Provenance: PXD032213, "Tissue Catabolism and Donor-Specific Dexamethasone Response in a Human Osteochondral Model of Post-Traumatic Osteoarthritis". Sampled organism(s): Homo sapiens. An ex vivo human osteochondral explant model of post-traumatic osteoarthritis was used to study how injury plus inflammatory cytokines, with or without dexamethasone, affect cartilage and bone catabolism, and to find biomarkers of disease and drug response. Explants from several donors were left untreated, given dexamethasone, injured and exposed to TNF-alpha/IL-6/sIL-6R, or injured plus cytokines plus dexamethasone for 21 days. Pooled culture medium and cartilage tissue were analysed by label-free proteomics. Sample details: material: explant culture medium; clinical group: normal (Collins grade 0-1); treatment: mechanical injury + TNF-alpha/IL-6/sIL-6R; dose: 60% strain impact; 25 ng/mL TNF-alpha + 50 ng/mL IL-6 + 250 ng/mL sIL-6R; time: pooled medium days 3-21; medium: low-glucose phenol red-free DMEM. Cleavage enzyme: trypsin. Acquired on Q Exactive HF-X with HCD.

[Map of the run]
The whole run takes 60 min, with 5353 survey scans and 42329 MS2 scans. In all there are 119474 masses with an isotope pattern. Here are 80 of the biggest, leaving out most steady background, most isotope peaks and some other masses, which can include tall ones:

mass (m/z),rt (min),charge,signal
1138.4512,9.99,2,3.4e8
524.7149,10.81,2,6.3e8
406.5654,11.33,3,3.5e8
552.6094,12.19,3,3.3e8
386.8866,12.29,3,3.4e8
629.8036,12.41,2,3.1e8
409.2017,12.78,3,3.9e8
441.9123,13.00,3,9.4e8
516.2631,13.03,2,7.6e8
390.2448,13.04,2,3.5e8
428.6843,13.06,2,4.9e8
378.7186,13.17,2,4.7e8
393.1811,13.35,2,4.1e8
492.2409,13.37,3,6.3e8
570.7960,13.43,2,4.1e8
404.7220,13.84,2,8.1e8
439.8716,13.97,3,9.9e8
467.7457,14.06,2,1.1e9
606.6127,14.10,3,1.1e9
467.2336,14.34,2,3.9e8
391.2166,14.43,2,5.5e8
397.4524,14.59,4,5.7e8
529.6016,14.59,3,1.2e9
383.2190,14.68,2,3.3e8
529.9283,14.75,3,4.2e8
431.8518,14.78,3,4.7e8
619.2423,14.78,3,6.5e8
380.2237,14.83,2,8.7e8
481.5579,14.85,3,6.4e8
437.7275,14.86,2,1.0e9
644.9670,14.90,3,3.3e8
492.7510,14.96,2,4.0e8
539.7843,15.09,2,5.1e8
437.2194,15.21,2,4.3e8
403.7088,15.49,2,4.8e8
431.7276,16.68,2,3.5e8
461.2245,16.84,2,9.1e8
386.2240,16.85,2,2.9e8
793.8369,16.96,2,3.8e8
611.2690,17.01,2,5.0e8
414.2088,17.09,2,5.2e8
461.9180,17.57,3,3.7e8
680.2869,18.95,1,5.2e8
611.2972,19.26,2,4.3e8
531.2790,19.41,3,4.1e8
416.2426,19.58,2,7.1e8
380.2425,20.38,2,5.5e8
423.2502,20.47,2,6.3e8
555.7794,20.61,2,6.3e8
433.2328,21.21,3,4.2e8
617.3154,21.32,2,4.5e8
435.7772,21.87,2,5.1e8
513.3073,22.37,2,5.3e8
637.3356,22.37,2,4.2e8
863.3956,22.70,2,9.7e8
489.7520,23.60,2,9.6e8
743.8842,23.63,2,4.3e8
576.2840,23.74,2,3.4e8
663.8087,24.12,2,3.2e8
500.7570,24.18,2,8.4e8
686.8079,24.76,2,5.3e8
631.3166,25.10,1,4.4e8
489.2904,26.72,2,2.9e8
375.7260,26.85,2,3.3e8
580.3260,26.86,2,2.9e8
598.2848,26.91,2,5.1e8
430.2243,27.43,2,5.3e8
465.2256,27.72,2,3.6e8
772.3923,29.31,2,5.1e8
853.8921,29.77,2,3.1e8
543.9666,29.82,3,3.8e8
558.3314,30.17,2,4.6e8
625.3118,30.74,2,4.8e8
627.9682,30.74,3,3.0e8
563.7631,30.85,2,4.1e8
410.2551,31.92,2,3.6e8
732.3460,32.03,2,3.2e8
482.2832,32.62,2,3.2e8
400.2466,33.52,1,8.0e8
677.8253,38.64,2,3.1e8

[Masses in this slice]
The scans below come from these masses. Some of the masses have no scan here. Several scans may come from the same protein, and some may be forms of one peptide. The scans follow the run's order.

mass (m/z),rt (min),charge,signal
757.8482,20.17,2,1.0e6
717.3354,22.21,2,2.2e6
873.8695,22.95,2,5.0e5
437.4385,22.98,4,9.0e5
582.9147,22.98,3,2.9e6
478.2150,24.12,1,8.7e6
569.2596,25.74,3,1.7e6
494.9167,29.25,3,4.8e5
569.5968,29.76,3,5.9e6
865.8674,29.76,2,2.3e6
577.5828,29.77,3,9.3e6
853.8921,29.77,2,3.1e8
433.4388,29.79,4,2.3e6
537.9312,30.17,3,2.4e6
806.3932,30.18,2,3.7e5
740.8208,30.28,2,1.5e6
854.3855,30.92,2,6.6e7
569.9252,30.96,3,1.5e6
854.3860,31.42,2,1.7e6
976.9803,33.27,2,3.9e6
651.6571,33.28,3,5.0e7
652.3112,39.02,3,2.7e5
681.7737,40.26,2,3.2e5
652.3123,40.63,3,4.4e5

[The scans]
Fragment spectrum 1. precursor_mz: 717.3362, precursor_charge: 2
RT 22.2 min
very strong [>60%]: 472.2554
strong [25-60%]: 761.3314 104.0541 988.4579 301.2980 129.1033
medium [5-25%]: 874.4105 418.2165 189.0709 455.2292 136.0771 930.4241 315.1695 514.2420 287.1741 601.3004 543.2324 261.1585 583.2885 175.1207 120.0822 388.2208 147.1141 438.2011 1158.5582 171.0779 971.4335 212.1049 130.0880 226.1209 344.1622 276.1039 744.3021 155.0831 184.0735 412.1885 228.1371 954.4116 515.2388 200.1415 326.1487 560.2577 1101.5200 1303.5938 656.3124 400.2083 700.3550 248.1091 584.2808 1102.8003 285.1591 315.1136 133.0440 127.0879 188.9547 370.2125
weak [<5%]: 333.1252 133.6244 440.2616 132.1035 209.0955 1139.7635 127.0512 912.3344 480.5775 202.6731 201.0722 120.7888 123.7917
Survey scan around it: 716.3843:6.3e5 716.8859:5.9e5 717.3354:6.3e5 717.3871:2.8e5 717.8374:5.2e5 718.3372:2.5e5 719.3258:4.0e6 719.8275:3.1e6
Assignments: 147.1141 (y1+ +K); 261.1585 (y2+ +N); 472.2554 (y4+ +PN); 601.3004 (y5+ +E); 761.3314 (y6+ +C[Carbamidomethyl]); 874.4105 (y7+ +L); 988.4579 (y8+ +N); 1158.5582 (y10+ +GL); 189.0709 (b2+ +MG); 276.1039 (b3+ +S); 333.1252 (b4+ +G); 560.2577 (b6+ +LN); 129.1033 (y1-H2O+); 130.0880 (y1-NH3+); 455.2292 (y4-NH3+); 583.2885 (y5-H2O+); 744.3021 (y6-NH3+); 971.4335 (y8-NH3+); 315.1136 (b4-H2O+); 543.2324 (b6-NH3+); 656.3124 (b7-NH3+); 248.1091 (a3+); 200.1415 (internal LN-CO); 212.1049 (internal PN); 228.1371 (internal LN); 285.1591 (internal GLN); 315.1695 (internal GSGL); 326.1487 (internal PNN); 104.0541 (Imm-M); 133.0440 (Imm-C(cam))
Possible identities:
1. MGSGLNLC[Carbamidomethyl]EPNNK: very high
Protein: Serotransferrin (TF, P02787)

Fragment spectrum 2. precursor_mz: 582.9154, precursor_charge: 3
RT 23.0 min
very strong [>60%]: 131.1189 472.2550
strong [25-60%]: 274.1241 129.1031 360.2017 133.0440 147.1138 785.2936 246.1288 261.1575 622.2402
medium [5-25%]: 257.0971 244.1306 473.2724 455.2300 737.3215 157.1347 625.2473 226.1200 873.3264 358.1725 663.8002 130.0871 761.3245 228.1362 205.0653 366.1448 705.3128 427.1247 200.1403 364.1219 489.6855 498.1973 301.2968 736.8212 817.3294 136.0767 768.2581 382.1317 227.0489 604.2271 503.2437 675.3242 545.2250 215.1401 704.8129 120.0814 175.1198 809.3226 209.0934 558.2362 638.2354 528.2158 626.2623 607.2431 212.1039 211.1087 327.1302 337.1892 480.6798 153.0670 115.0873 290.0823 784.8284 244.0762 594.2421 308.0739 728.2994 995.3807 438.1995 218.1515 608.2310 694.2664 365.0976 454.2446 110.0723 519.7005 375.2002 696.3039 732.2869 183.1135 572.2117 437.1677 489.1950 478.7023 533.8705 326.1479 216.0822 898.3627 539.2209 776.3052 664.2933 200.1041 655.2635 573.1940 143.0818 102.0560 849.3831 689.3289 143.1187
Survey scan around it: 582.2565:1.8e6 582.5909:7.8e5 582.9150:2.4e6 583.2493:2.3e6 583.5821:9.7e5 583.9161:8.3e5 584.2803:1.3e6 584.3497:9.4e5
Relative to scan 1, this peptide measures about 313.07 Da heavier. Shared peaks include scan 1's y1+, y2+ and y4+.
Assignments: 147.1138 (y1+ +K); 261.1575 (y2+ +N); 375.2002 (y3+ +N); 472.2550 (y4+ +P); 625.2473 (y5+ +E[Cation:Al]); 785.2936 (y6+ +C[Carbamidomethyl]); 898.3627 (y7+ +L); 663.8002 (y12++); 737.3215 (y13++ +M[Oxidation]); 817.3294 (y14++ +C[Carbamidomethyl]); 274.1241 (b2+ +LC[Carbamidomethyl]); 622.2402 (b6+); 129.1031 (y1-H2O+); 130.0871 (y1-NH3+); 244.1306 (y2-NH3+); 358.1725 (y3-NH3+); 454.2446 (y4-H2O+); 455.2300 (y4-NH3+); 607.2431 (y5-H2O+); 608.2310 (y5-NH3+); 768.2581 (y6-NH3+); 995.3807 (y8-NH3+); 498.1973 (y8-NH3++); 626.2623 (y11-H2O++); 705.3128 (y13-CH4SO++); 728.2994 (y13-H2O++); 558.2362 (b6-CH4SO+); 604.2271 (b6-H2O+); 246.1288 (a2+); 594.2421 (a6+); 326.1479 (internal PNN); 365.0976 (internal C[Carbamidomethyl]M[Oxidation]G); 427.1247 (internal LC[Carbamidomethyl]E[Cation:Al]); 133.0440 (Imm-C(cam))
Possible identities:
1. LC[Carbamidomethyl]M[Oxidation]GSGLNLC[Carbamidomethyl]EPNNK with an aluminium ion in place of three protons (+23.958 Da) (unlocalised): high
Protein: Serotransferrin (TF, P02787)

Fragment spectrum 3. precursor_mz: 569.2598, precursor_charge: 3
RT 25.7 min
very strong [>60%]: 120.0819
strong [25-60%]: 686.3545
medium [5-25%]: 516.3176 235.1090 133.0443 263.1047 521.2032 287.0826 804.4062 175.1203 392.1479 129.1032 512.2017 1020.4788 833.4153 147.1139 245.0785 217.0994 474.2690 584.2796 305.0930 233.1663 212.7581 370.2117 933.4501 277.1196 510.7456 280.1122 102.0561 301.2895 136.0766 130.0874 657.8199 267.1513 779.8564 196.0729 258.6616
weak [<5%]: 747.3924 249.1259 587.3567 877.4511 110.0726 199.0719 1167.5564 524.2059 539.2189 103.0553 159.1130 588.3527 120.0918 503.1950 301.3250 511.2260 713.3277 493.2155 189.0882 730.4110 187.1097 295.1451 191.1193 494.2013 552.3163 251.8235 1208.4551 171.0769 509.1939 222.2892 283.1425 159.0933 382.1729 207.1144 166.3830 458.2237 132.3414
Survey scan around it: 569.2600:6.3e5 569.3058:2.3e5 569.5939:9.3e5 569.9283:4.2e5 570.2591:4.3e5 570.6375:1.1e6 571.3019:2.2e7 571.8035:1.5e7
Assignments: 147.1139 (y1+ +K); 516.3176 (y5+); 258.6616 (y5++); 587.3567 (y6+ +A); 747.3924 (y7+ +C[Carbamidomethyl]); 804.4062 (y8+ +G); 933.4501 (y9+ +E); 1020.4788 (y10+ +S); 510.7456 (y10++); 1167.5564 (y11+ +F); 584.2796 (y11++); 657.8199 (y12++ +F); 779.8564 (y14++ +DE); 263.1047 (b2+ +FD); 392.1479 (b3+ +E); 539.2189 (b4+ +F); 129.1032 (y1-H2O+); 130.0874 (y1-NH3+); 458.2237 (y9-H2O++); 713.3277 (y13-H2O++); 521.2032 (b4-H2O+); 235.1090 (a2+); 511.2260 (a4+); 245.0785 (internal DE); 249.1259 (internal EF-CO); 267.1513 (internal FF-CO); 277.1196 (internal EF); 295.1451 (internal FF); 370.2117 (internal PGSK); 102.0561 (Imm-E); 120.0819 (Imm-F); 133.0443 (Imm-C(cam))
Possible identities:
1. FDEFFSEGC[Carbamidomethyl]APGSKK: very high
Protein: Serotransferrin (TF, P02787)

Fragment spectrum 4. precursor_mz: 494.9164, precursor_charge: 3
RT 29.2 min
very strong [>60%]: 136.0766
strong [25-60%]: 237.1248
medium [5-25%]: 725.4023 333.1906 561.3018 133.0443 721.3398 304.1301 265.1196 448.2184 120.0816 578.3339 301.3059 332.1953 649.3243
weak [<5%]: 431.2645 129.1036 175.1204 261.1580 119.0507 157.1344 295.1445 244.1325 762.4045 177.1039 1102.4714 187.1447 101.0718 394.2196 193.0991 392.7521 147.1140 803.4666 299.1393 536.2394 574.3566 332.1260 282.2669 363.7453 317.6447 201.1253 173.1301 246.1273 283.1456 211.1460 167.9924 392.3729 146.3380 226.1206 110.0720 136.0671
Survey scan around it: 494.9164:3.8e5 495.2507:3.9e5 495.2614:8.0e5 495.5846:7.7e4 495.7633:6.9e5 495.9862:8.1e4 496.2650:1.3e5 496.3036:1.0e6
Assignments: 175.1204 (y1+ +R); 333.1906 (y3+ +GT); 448.2184 (y4+ +D); 561.3018 (y5+ +L); 721.3398 (y6+ +C[Carbamidomethyl]); 244.1325 (b2+ +KD); 536.2394 (b4+ +YE); 649.3243 (b5+ +L); 762.4045 (b6+ +L); 226.1206 (b2-H2O+); 133.0443 (Imm-C(cam)); 136.0766 (Imm-Y)
Possible identities:
1. KDYELLC[Carbamidomethyl]LDGTR: very high
Protein: Serotransferrin (TF, P02787)

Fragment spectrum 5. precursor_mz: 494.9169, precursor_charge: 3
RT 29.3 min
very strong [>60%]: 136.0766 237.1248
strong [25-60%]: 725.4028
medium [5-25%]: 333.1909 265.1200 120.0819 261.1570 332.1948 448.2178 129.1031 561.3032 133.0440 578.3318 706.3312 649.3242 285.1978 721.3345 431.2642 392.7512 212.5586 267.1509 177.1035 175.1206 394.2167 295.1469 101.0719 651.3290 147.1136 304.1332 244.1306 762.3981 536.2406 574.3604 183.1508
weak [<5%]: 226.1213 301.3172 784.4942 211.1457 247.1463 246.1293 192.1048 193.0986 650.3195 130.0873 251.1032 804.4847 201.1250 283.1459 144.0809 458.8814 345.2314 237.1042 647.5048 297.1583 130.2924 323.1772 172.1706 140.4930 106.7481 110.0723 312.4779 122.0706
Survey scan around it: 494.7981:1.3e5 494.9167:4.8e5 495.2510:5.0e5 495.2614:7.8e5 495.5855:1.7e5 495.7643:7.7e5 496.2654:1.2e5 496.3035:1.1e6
The same precursor as scan 4 and at about the same time. The peaks in common include scan 4's b2+, b4+, b5+, y1+, y3+, y4+, y5+ and y6+.
Assignments: 175.1206 (y1+ +R); 333.1909 (y3+ +GT); 448.2178 (y4+ +D); 561.3032 (y5+ +L); 721.3345 (y6+ +C[Carbamidomethyl]); 244.1306 (b2+ +KD); 536.2406 (b4+ +YE); 649.3242 (b5+ +L); 226.1213 (b2-H2O+); 133.0440 (Imm-C(cam)); 136.0766 (Imm-Y)
Possible identities:
1. KDYELLC[Carbamidomethyl]LDGTR: very high
Protein: Serotransferrin (TF, P02787)

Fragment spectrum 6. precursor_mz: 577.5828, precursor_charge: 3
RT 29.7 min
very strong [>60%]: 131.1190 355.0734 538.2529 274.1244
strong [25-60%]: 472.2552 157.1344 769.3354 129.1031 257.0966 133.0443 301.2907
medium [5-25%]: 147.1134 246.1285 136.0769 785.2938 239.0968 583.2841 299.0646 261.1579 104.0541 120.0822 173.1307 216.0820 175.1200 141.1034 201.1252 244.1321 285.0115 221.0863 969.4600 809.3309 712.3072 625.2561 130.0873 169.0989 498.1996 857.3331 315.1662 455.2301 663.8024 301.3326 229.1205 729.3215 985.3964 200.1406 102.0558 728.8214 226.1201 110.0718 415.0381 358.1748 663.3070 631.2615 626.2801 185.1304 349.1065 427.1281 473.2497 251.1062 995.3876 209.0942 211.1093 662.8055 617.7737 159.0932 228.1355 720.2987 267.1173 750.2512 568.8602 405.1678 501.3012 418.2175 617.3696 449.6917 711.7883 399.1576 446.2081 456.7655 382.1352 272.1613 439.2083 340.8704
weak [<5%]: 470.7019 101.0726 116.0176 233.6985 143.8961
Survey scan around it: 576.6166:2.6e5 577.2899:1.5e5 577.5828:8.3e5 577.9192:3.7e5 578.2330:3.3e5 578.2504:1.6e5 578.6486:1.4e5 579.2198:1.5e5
Against scan 2, this peptide measures about 16.00 Da lighter. The peaks in common include scan 2's b2+, y1+, y2+, y4+, y5+, y6+ and y12++. Shifted by that mass, divided by the ion's charge: scan 2's y13++ to 729.3215, y14++ to 809.3309.
Assignments: 147.1134 (y1+ +K); 261.1579 (y2+ +N); 472.2552 (y4+ +PN); 625.2561 (y5+ +E[Cation:Al]); 785.2938 (y6+ +C[Carbamidomethyl]); 449.6917 (y7++ +L); 663.8024 (y12++); 729.3215 (y13++ +M); 809.3309 (y14++ +C[Carbamidomethyl]); 274.1244 (b2+ +LC[Carbamidomethyl]); 405.1678 (b3+ +M); 129.1031 (y1-H2O+); 130.0873 (y1-NH3+); 244.1321 (y2-NH3+); 358.1748 (y3-NH3+); 455.2301 (y4-NH3+); 995.3876 (y8-NH3+); 498.1996 (y8-NH3++); 626.2801 (y11-H2O++); 246.1285 (a2+); 427.1281 (internal LC[Carbamidomethyl]E[Cation:Al]); 104.0541 (Imm-M); 133.0443 (Imm-C(cam))
Possible identities:
1. LC[Carbamidomethyl]MGSGLNLC[Carbamidomethyl]EPNNK with an aluminium ion in place of three protons (+23.958 Da); the site is not settled: high
Protein: Serotransferrin (TF, P02787)

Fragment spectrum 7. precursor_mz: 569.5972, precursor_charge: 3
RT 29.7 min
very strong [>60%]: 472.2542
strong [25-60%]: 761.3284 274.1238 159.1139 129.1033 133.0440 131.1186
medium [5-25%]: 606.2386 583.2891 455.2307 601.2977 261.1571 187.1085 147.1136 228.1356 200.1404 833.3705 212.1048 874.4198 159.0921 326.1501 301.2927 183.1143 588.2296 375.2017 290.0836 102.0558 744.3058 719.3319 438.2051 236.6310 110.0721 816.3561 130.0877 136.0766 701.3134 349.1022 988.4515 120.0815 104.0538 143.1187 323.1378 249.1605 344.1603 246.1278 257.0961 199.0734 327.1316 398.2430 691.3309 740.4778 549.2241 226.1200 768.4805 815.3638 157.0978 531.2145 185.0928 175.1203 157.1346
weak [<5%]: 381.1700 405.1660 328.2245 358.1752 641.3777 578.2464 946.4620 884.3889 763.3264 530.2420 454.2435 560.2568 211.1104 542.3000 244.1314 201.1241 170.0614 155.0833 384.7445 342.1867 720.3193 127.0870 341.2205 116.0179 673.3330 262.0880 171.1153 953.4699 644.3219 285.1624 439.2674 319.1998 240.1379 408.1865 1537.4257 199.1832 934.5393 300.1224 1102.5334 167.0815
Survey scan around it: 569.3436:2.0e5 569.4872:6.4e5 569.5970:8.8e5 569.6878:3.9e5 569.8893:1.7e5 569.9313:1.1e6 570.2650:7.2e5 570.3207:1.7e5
Relative to scan 6, this peptide measures about 23.96 Da lighter. Recurring here: scan 6's b2+, b3+, y1+, y2+ and y4+. Moved by the same mass: scan 6's y5+ to 601.2977, y6+ to 761.3284.
Assignments: 147.1136 (y1+ +K); 261.1571 (y2+ +N); 375.2017 (y3+ +N); 472.2542 (y4+ +P); 236.6310 (y4++); 601.2977 (y5+ +E); 761.3284 (y6+ +C[Carbamidomethyl]); 381.1700 (y6++); 874.4198 (y7+ +L); 988.4515 (y8+ +N); 274.1238 (b2+ +LC[Carbamidomethyl]); 405.1660 (b3+ +M); 549.2241 (b5+ +GS); 606.2386 (b6+ +G); 719.3319 (b7+ +L); 833.3705 (b8+ +N); 946.4620 (b9+ +L); 129.1033 (y1-H2O+); 130.0877 (y1-NH3+); 244.1314 (y2-NH3+); 358.1752 (y3-NH3+); 454.2435 (y4-H2O+); 455.2307 (y4-NH3+); 583.2891 (y5-H2O+); 744.3058 (y6-NH3+); 531.2145 (b5-H2O+); 588.2296 (b6-H2O+); 701.3134 (b7-H2O+); 815.3638 (b8-H2O+); 246.1278 (a2+); 578.2464 (a6+); 691.3309 (a7+); 143.1187 (internal GL-CO); 171.1153 (internal GL); 200.1404 (internal LN-CO); 212.1048 (internal PN); 228.1356 (internal LN); 262.0880 (internal C[Carbamidomethyl]E-CO); 290.0836 (internal C[Carbamidomethyl]E); 326.1501 (internal PNN); 341.2205 (internal LNL); 349.1022 (internal C[Carbamidomethyl]MG); 398.2430 (internal GLNL); 102.0558 (Imm-E); 104.0538 (Imm-M); 133.0440 (Imm-C(cam))
Possible identities:
1. LC[Carbamidomethyl]MGSGLNLC[Carbamidomethyl]EPNNK: very high
Protein: Serotransferrin (TF, P02787)

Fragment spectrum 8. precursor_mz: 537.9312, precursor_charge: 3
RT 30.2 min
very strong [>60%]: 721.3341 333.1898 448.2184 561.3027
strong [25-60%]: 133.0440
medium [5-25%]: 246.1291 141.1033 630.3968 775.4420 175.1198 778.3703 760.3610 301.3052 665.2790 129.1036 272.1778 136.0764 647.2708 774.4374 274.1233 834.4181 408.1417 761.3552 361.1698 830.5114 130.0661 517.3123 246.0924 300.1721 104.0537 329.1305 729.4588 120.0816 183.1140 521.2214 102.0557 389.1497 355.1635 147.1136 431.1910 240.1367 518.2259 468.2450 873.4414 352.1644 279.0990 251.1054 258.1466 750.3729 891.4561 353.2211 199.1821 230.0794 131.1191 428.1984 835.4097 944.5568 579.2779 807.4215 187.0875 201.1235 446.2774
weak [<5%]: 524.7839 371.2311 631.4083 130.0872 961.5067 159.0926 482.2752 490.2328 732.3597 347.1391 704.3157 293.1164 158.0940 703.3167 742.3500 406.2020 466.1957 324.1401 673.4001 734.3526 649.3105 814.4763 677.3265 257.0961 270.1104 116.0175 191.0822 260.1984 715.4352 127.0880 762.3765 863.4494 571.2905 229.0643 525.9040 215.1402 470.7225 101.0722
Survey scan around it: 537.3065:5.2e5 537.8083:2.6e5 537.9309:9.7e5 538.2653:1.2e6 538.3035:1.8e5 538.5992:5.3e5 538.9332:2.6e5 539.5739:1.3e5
Against scan 5, this peptide measures about 129.04 Da heavier. Recurring here: scan 5's y1+, y3+, y4+, y5+ and y6+. Moved by the same mass: that scan's b4+ to 665.2790 (b5+ here), b5+ to 778.3703 (b6+ here).
Assignments: 175.1198 (y1+ +R); 333.1898 (y3+ +GT); 448.2184 (y4+ +D); 561.3027 (y5+ +L); 721.3341 (y6+ +C[Carbamidomethyl]); 361.1698 (y6++); 834.4181 (y7+ +L); 258.1466 (b2+ +EK); 187.0875 (b3++ +D); 665.2790 (b5+ +YE); 778.3703 (b6+ +L); 891.4561 (b7+ +L); 158.0940 (y1-NH3+); 431.1910 (y4-NH3+); 703.3167 (y6-H2O+); 352.1644 (y6-H2O++); 240.1367 (b2-H2O+); 355.1635 (b3-H2O+); 518.2259 (b4-H2O+); 647.2708 (b5-H2O+); 324.1401 (b5-H2O++); 760.3610 (b6-H2O+); 873.4414 (b7-H2O+); 102.0557 (a1+); 750.3729 (a6+); 246.1291 (internal LC[Carbamidomethyl]-CO); 251.1054 (internal DY-CO); 274.1233 (internal LC[Carbamidomethyl]); 279.0990 (internal DY); 293.1164 (internal YE); 389.1497 (internal C[Carbamidomethyl]LD); 406.2020 (internal YEL); 408.1417 (internal DYE); 133.0440 (Imm-C(cam)); 136.0764 (Imm-Y)
Possible identities:
1. EKDYELLC[Carbamidomethyl]LDGTR: very high
Protein: Serotransferrin (TF, P02787)

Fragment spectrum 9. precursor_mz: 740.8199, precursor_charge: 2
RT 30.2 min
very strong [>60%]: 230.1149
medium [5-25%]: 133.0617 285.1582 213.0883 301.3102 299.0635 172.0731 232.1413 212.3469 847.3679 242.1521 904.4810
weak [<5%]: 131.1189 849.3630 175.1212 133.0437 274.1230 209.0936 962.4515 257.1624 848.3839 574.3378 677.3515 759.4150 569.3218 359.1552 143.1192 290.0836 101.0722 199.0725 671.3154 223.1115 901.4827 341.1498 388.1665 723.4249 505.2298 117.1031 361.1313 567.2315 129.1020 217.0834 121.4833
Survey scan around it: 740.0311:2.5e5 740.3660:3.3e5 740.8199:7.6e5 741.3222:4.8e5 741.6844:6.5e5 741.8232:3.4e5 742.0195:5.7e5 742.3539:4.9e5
Assignments: 133.0617 (y1+ +N); 230.1149 (y2+ +P); 359.1552 (y3+ +E); 274.1230 (b2+ +LC[Carbamidomethyl]); 849.3630 (b8+); 962.4515 (b9+ +L); 213.0883 (y2-NH3+); 341.1498 (y3-H2O+); 285.1582 (internal GLN); 290.0836 (internal C[Carbamidomethyl]E); 388.1665 (internal NLC[Carbamidomethyl]); 133.0437 (Imm-C(cam))
Possible identities:
1. LC[Carbamidomethyl]M[Oxidation]GSGLNLC[Carbamidomethyl]EPN: very high
Protein: Serotransferrin (TF, P02787)

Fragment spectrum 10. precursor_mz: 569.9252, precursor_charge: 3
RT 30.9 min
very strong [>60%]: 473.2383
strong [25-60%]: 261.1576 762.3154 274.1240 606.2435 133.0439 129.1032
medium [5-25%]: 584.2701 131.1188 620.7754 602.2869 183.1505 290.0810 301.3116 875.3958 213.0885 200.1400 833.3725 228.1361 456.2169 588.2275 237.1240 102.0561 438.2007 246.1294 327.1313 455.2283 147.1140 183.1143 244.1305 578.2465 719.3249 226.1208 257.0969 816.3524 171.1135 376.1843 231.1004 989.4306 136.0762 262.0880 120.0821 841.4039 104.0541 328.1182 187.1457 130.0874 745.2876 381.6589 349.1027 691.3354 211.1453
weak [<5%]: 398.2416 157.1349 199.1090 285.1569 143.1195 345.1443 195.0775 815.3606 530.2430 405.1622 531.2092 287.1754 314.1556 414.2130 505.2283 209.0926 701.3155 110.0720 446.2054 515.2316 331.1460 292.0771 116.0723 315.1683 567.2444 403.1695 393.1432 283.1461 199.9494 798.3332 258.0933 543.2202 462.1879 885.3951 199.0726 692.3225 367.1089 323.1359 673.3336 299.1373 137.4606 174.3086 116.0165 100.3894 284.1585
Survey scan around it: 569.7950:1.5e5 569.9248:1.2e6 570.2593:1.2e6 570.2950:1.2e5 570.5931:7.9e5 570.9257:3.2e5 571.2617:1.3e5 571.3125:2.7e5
Compared with scan 7, this peptide measures about 0.98 Da heavier. Shared peaks include scan 7's b2+, b3+, b6+, b7+, b8+, y1+ and y2+. Shifted by that mass, divided by the ion's charge: scan 7's y3+ to 376.1843, y4+ to 473.2383, y4++ to 237.1240, y5+ to 602.2869, y6+ to 762.3154.
Assignments: 147.1140 (y1+ +K); 261.1576 (y2+ +N); 376.1843 (y3+ +N[Deamidated]); 473.2383 (y4+ +P); 237.1240 (y4++); 602.2869 (y5+ +E); 762.3154 (y6+ +C[Carbamidomethyl]); 381.6589 (y6++); 875.3958 (y7+ +L); 438.2007 (y7++); 989.4306 (y8+ +N); 274.1240 (b2+ +LC[Carbamidomethyl]); 405.1622 (b3+ +M); 462.1879 (b4+ +G); 606.2435 (b6+ +SG); 719.3249 (b7+ +L); 833.3725 (b8+ +N); 129.1032 (y1-H2O+); 130.0874 (y1-NH3+); 244.1305 (y2-NH3+); 455.2283 (y4-H2O+); 456.2169 (y4-NH3+); 584.2701 (y5-H2O+); 745.2876 (y6-NH3+); 531.2092 (b5-H2O+); 588.2275 (b6-H2O+); 701.3155 (b7-H2O+); 815.3606 (b8-H2O+); 816.3524 (b8-NH3+); 246.1294 (a2+); 578.2465 (a6+); 691.3354 (a7+); 143.1195 (internal GL-CO); 171.1135 (internal GL); 200.1400 (internal LN-CO); 213.0885 (internal PN[Deamidated]); 228.1361 (internal LN); 262.0880 (internal C[Carbamidomethyl]E-CO); 285.1569 (internal GLN); 290.0810 (internal C[Carbamidomethyl]E); 315.1683 (internal GSGL); 327.1313 (internal PN[Deamidated]N); 349.1027 (internal C[Carbamidomethyl]MG); 398.2416 (internal GLNL); 403.1695 (internal LC[Carbamidomethyl]E); 102.0561 (Imm-E); 104.0541 (Imm-M); 133.0439 (Imm-C(cam))
Possible identities:
1. LC[Carbamidomethyl]MGSGLNLC[Carbamidomethyl]EPN[Deamidated]NK: high
Protein: Serotransferrin (TF, P02787)

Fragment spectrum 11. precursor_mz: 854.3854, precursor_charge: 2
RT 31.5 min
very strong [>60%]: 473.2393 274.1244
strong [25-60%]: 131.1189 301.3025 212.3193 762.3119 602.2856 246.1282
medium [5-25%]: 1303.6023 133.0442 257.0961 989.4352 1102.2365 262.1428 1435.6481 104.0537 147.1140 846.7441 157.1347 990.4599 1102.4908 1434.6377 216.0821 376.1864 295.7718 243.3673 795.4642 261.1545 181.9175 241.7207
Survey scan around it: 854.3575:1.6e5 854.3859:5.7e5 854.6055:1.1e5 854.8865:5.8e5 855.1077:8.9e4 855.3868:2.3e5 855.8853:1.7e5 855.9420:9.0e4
Same neutral mass as scan 10, at another charge. A modification may sit on another residue here, which would move the fragments between the two sites. Shared peaks include scan 10's b2+, y1+, y3+, y4+, y5+, y6+ and y8+.
Assignments: 147.1140 (y1+ +K); 262.1428 (y2+ +N[Deamidated]); 376.1864 (y3+ +N); 473.2393 (y4+ +P); 602.2856 (y5+ +E); 762.3119 (y6+ +C[Carbamidomethyl]); 989.4352 (y8+ +NL); 1303.6023 (y12+); 1434.6377 (y13+ +M); 274.1244 (b2+ +LC[Carbamidomethyl]); 246.1282 (a2+); 104.0537 (Imm-M); 133.0442 (Imm-C(cam)); 1435.6481 (y13+ isotope)
Possible identities:
1. LC[Carbamidomethyl]MGSGLNLC[Carbamidomethyl]EPNN[Deamidated]K: low
2. LC[Carbamidomethyl]MGSGLNLC[Carbamidomethyl]EPN[Deamidated]NK: very low
Protein: Serotransferrin (TF, P02787)

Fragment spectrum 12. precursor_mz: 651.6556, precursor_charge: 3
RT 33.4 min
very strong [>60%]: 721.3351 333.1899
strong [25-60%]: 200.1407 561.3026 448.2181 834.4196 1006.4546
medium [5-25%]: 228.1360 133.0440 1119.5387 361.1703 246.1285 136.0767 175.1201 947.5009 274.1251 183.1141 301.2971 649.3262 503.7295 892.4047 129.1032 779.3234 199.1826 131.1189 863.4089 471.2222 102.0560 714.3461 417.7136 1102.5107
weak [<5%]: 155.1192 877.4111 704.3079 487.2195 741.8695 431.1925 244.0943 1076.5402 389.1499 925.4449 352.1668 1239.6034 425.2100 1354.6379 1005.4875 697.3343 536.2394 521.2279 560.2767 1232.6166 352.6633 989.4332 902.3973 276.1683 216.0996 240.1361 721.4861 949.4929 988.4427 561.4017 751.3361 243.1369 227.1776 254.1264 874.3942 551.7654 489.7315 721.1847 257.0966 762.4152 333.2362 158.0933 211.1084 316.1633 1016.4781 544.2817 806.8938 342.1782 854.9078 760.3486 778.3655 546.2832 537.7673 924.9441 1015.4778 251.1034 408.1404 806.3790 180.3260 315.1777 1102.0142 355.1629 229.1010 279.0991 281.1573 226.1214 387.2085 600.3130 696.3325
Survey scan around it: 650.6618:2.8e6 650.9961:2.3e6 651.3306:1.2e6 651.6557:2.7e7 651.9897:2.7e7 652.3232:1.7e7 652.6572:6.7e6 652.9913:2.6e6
Against scan 8, the neutral mass is about 341.17 Da heavier. Recurring here: that scan's y1+, y3+, y4+, y5+, y6+, y6++ and y7+. Shifted by that mass: that scan's b5+ to 1006.4546 (b8+ here), b6+ to 1119.5387 (b9+ here), b7+ to 1232.6166 (b10+ here).
Assignments: 175.1201 (y1+ +R); 276.1683 (y2+ +T); 333.1899 (y3+ +G); 448.2181 (y4+ +D); 561.3026 (y5+ +L); 281.1573 (y5++); 721.3351 (y6+ +C[Carbamidomethyl]); 361.1703 (y6++); 834.4196 (y7+ +L); 417.7136 (y7++); 947.5009 (y8+ +L); 1076.5402 (y9+ +E); 1239.6034 (y10+ +Y); 1354.6379 (y11+ +D); 741.8695 (y12++ +K); 863.4089 (y14++ +NE); 228.1360 (b2+ +NL); 342.1782 (b3+ +N); 471.2222 (b4+ +E); 714.3461 (b6+ +KD); 877.4111 (b7+ +Y); 1006.4546 (b8+ +E); 503.7295 (b8++); 1119.5387 (b9+ +L); 560.2767 (b9++); 1232.6166 (b10+ +L); 158.0933 (y1-NH3+); 315.1777 (y3-H2O+); 316.1633 (y3-NH3+); 431.1925 (y4-NH3+); 216.0996 (y4-NH3++); 544.2817 (y5-NH3+); 704.3079 (y6-NH3+); 352.1668 (y6-H2O++); 854.9078 (y14-NH3++); 211.1084 (b2-NH3+); 696.3325 (b6-H2O+); 988.4427 (b8-H2O+); 989.4332 (b8-NH3+); 1102.5107 (b9-NH3+); 551.7654 (b9-NH3++); 200.1407 (a2+); 199.1826 (internal LL-CO); 227.1776 (internal LL); 243.1369 (internal EL); 244.0943 (internal NE); 246.1285 (internal LC[Carbamidomethyl]-CO); 251.1034 (internal DY-CO); 274.1251 (internal LC[Carbamidomethyl]); 279.0991 (internal DY); 387.2085 (internal LLC[Carbamidomethyl]); 389.1499 (internal C[Carbamidomethyl]LD); 408.1404 (internal DYE); 487.2195 (internal NEKD); 521.2279 (internal DYEL); 536.2394 (internal EKDY); 102.0560 (Imm-E); 133.0440 (Imm-C(cam)); 136.0767 (Imm-Y)
Possible identities:
1. NLNEKDYELLC[Carbamidomethyl]LDGTR: very high
Protein: Serotransferrin (TF, P02787)

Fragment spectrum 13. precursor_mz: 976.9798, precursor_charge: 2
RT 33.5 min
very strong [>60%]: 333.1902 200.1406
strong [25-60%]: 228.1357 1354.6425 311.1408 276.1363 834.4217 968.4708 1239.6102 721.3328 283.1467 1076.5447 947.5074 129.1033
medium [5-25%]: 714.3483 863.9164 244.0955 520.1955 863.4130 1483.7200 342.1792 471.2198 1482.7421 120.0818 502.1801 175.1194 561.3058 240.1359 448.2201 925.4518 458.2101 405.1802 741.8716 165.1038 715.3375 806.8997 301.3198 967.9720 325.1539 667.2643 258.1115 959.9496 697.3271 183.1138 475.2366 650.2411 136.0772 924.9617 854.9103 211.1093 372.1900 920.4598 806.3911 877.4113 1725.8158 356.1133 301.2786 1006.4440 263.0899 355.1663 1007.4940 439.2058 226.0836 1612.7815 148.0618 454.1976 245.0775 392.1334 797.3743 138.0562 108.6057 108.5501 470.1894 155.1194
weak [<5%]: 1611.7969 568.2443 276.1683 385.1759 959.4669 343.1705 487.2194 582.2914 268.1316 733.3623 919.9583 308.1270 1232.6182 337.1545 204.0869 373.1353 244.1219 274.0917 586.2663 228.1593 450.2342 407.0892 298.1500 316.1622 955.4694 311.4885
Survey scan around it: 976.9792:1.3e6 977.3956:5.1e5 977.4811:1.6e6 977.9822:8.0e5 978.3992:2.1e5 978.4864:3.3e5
Same neutral mass as scan 12, in a different charge state and at about the same time. Shared peaks include scan 12's y6+, y7+, y8+, y9+, y10+, y11+, y12++ and y14++.
Assignments: 175.1194 (y1+ +R); 276.1683 (y2+ +T); 333.1902 (y3+ +G); 448.2201 (y4+ +D); 561.3058 (y5+ +L); 721.3328 (y6+ +C[Carbamidomethyl]); 834.4217 (y7+ +L); 947.5074 (y8+ +L); 1076.5447 (y9+ +E); 1239.6102 (y10+ +Y); 1354.6425 (y11+ +D); 1482.7421 (y12+ +K); 741.8716 (y12++); 1611.7969 (y13+ +E); 806.3911 (y13++); 1725.8158 (y14+ +N); 863.4130 (y14++); 919.9583 (y15++ +L); 228.1357 (b2+ +NL); 342.1792 (b3+ +N); 471.2198 (b4+ +E); 714.3483 (b6+ +KD); 877.4113 (b7+ +Y); 1006.4440 (b8+ +E); 1232.6182 (b10+ +LL); 316.1622 (y3-NH3+); 733.3623 (y12-NH3++); 797.3743 (y13-H2O++); 854.9103 (y14-NH3++); 211.1093 (b2-NH3+); 325.1539 (b3-NH3+); 454.1976 (b4-NH3+); 582.2914 (b5-NH3+); 697.3271 (b6-NH3+); 200.1406 (a2+); 967.9720 (precursor-H2O++); 968.4708 (precursor-NH3++); 226.0836 (internal NE-H2O); 244.0955 (internal NE); 372.1900 (internal NEK); 487.2194 (internal NEKD); 136.0772 (Imm-Y); 806.8997 (y13++ isotope); 863.9164 (y14++ isotope); 920.4598 (y15++ isotope)
Possible identities:
1. NLNEKDYELLC[Carbamidomethyl]LDGTR: very high
Protein: Serotransferrin (TF, P02787)

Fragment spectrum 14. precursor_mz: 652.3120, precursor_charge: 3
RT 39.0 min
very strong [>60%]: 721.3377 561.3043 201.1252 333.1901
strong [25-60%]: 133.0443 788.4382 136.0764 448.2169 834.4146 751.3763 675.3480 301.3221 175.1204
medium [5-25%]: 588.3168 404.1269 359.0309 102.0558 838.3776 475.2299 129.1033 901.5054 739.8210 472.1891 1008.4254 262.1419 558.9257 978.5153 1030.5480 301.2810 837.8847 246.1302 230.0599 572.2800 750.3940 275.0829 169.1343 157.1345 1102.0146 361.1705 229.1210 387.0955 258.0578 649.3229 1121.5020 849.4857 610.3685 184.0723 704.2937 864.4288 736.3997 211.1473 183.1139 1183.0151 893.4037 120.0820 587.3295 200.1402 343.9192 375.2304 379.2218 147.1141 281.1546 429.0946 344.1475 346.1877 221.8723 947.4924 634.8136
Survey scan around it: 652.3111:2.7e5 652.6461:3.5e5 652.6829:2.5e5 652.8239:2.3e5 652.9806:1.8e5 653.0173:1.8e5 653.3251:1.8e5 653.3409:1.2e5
Compared with scan 13, the neutral mass is about 1.97 Da heavier. Shared peaks include that scan's y1+, y3+, y4+, y5+, y6+, y7+ and y8+. Shifted by that mass: that scan's b3+ to 344.1475, b8+ to 1008.4254.
Assignments: 175.1204 (y1+ +R); 333.1901 (y3+ +GT); 448.2169 (y4+ +D); 561.3043 (y5+ +L); 281.1546 (y5++); 721.3377 (y6+ +C[Carbamidomethyl]); 361.1705 (y6++); 834.4146 (y7+ +L); 947.4924 (y8+ +L); 229.1210 (b2+ +N[Deamidated]L); 344.1475 (b3+ +N[Deamidated]); 1008.4254 (b8+); 1121.5020 (b9+ +L); 704.2937 (y6-NH3+); 201.1252 (a2+); 102.0558 (Imm-E); 133.0443 (Imm-C(cam)); 136.0764 (Imm-Y)
Possible identities:
1. N[Deamidated]LN[Deamidated]EKDYELLC[Carbamidomethyl]LDGTR: very high
Protein: Serotransferrin (TF, P02787)

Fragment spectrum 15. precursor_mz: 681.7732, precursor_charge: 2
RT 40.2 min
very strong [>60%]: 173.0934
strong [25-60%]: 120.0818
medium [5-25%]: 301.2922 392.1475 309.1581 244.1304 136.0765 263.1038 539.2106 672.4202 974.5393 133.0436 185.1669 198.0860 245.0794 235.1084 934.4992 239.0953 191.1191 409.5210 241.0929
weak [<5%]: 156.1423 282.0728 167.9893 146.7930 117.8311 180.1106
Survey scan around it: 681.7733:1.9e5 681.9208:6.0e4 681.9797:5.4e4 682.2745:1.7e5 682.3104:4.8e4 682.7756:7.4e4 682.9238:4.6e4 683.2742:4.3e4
Compared with scan 3, the neutral mass is about 343.23 Da lighter. Recurring here: scan 3's b2+ and b3+. Shifted by that mass: that scan's y5+ to 173.0934 (y2+ here), y6+ to 244.1304 (y3+ here).
Assignments: 173.0934 (y2+ +PG); 244.1304 (y3+ +A); 263.1038 (b2+ +FD); 392.1475 (b3+ +E); 235.1084 (a2+); 245.0794 (internal DE); 120.0818 (Imm-F); 133.0436 (Imm-C(cam))
Possible identities:
1. FDEFFSEGC[Carbamidomethyl]APG: high
Protein: Serotransferrin (TF, P02787)

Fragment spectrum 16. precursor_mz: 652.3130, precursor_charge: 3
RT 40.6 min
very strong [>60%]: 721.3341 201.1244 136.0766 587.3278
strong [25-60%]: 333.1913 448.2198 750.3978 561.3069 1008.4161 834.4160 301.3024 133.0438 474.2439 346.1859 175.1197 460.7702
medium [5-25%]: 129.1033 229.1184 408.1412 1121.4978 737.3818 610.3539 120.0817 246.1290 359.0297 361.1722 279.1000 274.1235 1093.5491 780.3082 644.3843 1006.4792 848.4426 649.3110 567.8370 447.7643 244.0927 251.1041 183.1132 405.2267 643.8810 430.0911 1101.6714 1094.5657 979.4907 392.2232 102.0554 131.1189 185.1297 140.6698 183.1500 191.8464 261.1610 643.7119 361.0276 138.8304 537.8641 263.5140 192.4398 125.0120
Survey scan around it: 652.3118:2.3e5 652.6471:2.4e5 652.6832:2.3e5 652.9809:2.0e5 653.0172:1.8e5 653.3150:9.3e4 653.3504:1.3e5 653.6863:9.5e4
The same precursor as scan 14, but 2 min later. Shared peaks include scan 14's b9+, y1+, y3+, y4+, y5+, y6+, y6++ and y7+.
Assignments: 175.1197 (y1+ +R); 333.1913 (y3+ +GT); 448.2198 (y4+ +D); 561.3069 (y5+ +L); 721.3341 (y6+ +C[Carbamidomethyl]); 361.1722 (y6++); 834.4160 (y7+ +L); 474.2439 (y8++ +L); 229.1184 (b2+ +N[Deamidated]L); 1008.4161 (b8+); 1121.4978 (b9+ +L); 201.1244 (a2+); 246.1290 (internal LC[Carbamidomethyl]-CO); 251.1041 (internal DY-CO); 274.1235 (internal LC[Carbamidomethyl]); 279.1000 (internal DY); 408.1412 (internal DYE); 102.0554 (Imm-E); 133.0438 (Imm-C(cam)); 136.0766 (Imm-Y)
Possible identities:
1. N[Deamidated]LN[Deamidated]EKDYELLC[Carbamidomethyl]LDGTR: very high
Protein: Serotransferrin (TF, P02787)

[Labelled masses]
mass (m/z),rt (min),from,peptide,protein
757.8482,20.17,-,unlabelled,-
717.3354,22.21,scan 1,MGSGLNLC[Carbamidomethyl]EPNNK,TF
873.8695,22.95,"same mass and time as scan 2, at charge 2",LC[Carbamidomethyl]M[Oxidation]GSGLNLC[Carbamidomethyl]EPNNK + an aluminium ion in place of three protons (+23.958 Da) (site open),TF
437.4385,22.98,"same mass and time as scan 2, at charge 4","LC[Carbamidomethyl]M[Oxidation]GSGLNLC[Carbamidomethyl]EPNNK and an aluminium ion in place of three protons (+23.958 Da), position not fixed by the fragments",TF
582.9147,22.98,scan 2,"LC[Carbamidomethyl]M[Oxidation]GSGLNLC[Carbamidomethyl]EPNNK plus an aluminium ion in place of three protons (+23.958 Da), site not determined",TF
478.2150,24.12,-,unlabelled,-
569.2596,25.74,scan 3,FDEFFSEGC[Carbamidomethyl]APGSKK,TF
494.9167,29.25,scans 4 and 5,KDYELLC[Carbamidomethyl]LDGTR,TF
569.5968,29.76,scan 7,LC[Carbamidomethyl]MGSGLNLC[Carbamidomethyl]EPNNK,TF
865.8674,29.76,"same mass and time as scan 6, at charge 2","LC[Carbamidomethyl]MGSGLNLC[Carbamidomethyl]EPNNK plus an aluminium ion in place of three protons (+23.958 Da), site not determined",TF
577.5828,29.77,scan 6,LC[Carbamidomethyl]MGSGLNLC[Carbamidomethyl]EPNNK with an aluminium ion in place of three protons (+23.958 Da); the site is not settled,TF
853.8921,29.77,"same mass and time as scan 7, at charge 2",LC[Carbamidomethyl]MGSGLNLC[Carbamidomethyl]EPNNK,TF
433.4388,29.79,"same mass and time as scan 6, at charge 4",LC[Carbamidomethyl]MGSGLNLC[Carbamidomethyl]EPNNK + an aluminium ion in place of three protons (+23.958 Da) (site open),TF
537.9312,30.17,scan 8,EKDYELLC[Carbamidomethyl]LDGTR,TF
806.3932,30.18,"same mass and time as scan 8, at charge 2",EKDYELLC[Carbamidomethyl]LDGTR,TF
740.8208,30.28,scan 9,LC[Carbamidomethyl]M[Oxidation]GSGLNLC[Carbamidomethyl]EPN,TF
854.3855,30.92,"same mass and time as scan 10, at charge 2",LC[Carbamidomethyl]MGSGLNLC[Carbamidomethyl]EPN[Deamidated]NK,TF
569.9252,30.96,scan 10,LC[Carbamidomethyl]MGSGLNLC[Carbamidomethyl]EPN[Deamidated]NK,TF
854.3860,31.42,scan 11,LC[Carbamidomethyl]MGSGLNLC[Carbamidomethyl]EPNN[Deamidated]K (site uncertain),TF
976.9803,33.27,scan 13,NLNEKDYELLC[Carbamidomethyl]LDGTR,TF
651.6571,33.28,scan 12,NLNEKDYELLC[Carbamidomethyl]LDGTR,TF
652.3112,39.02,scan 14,N[Deamidated]LN[Deamidated]EKDYELLC[Carbamidomethyl]LDGTR,TF
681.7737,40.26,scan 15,FDEFFSEGC[Carbamidomethyl]APG,TF
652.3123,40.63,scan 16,N[Deamidated]LN[Deamidated]EKDYELLC[Carbamidomethyl]LDGTR,TF

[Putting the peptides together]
- Scans 1, 2, 3, 4, 5, 6, 7, 8, 9, 10, 11, 12, 13, 14, 15 and 16: 8 peptides of Serotransferrin (TF, P02787). These scans cover residues 495-509, 516-530 and 572-587 of its 698 residues.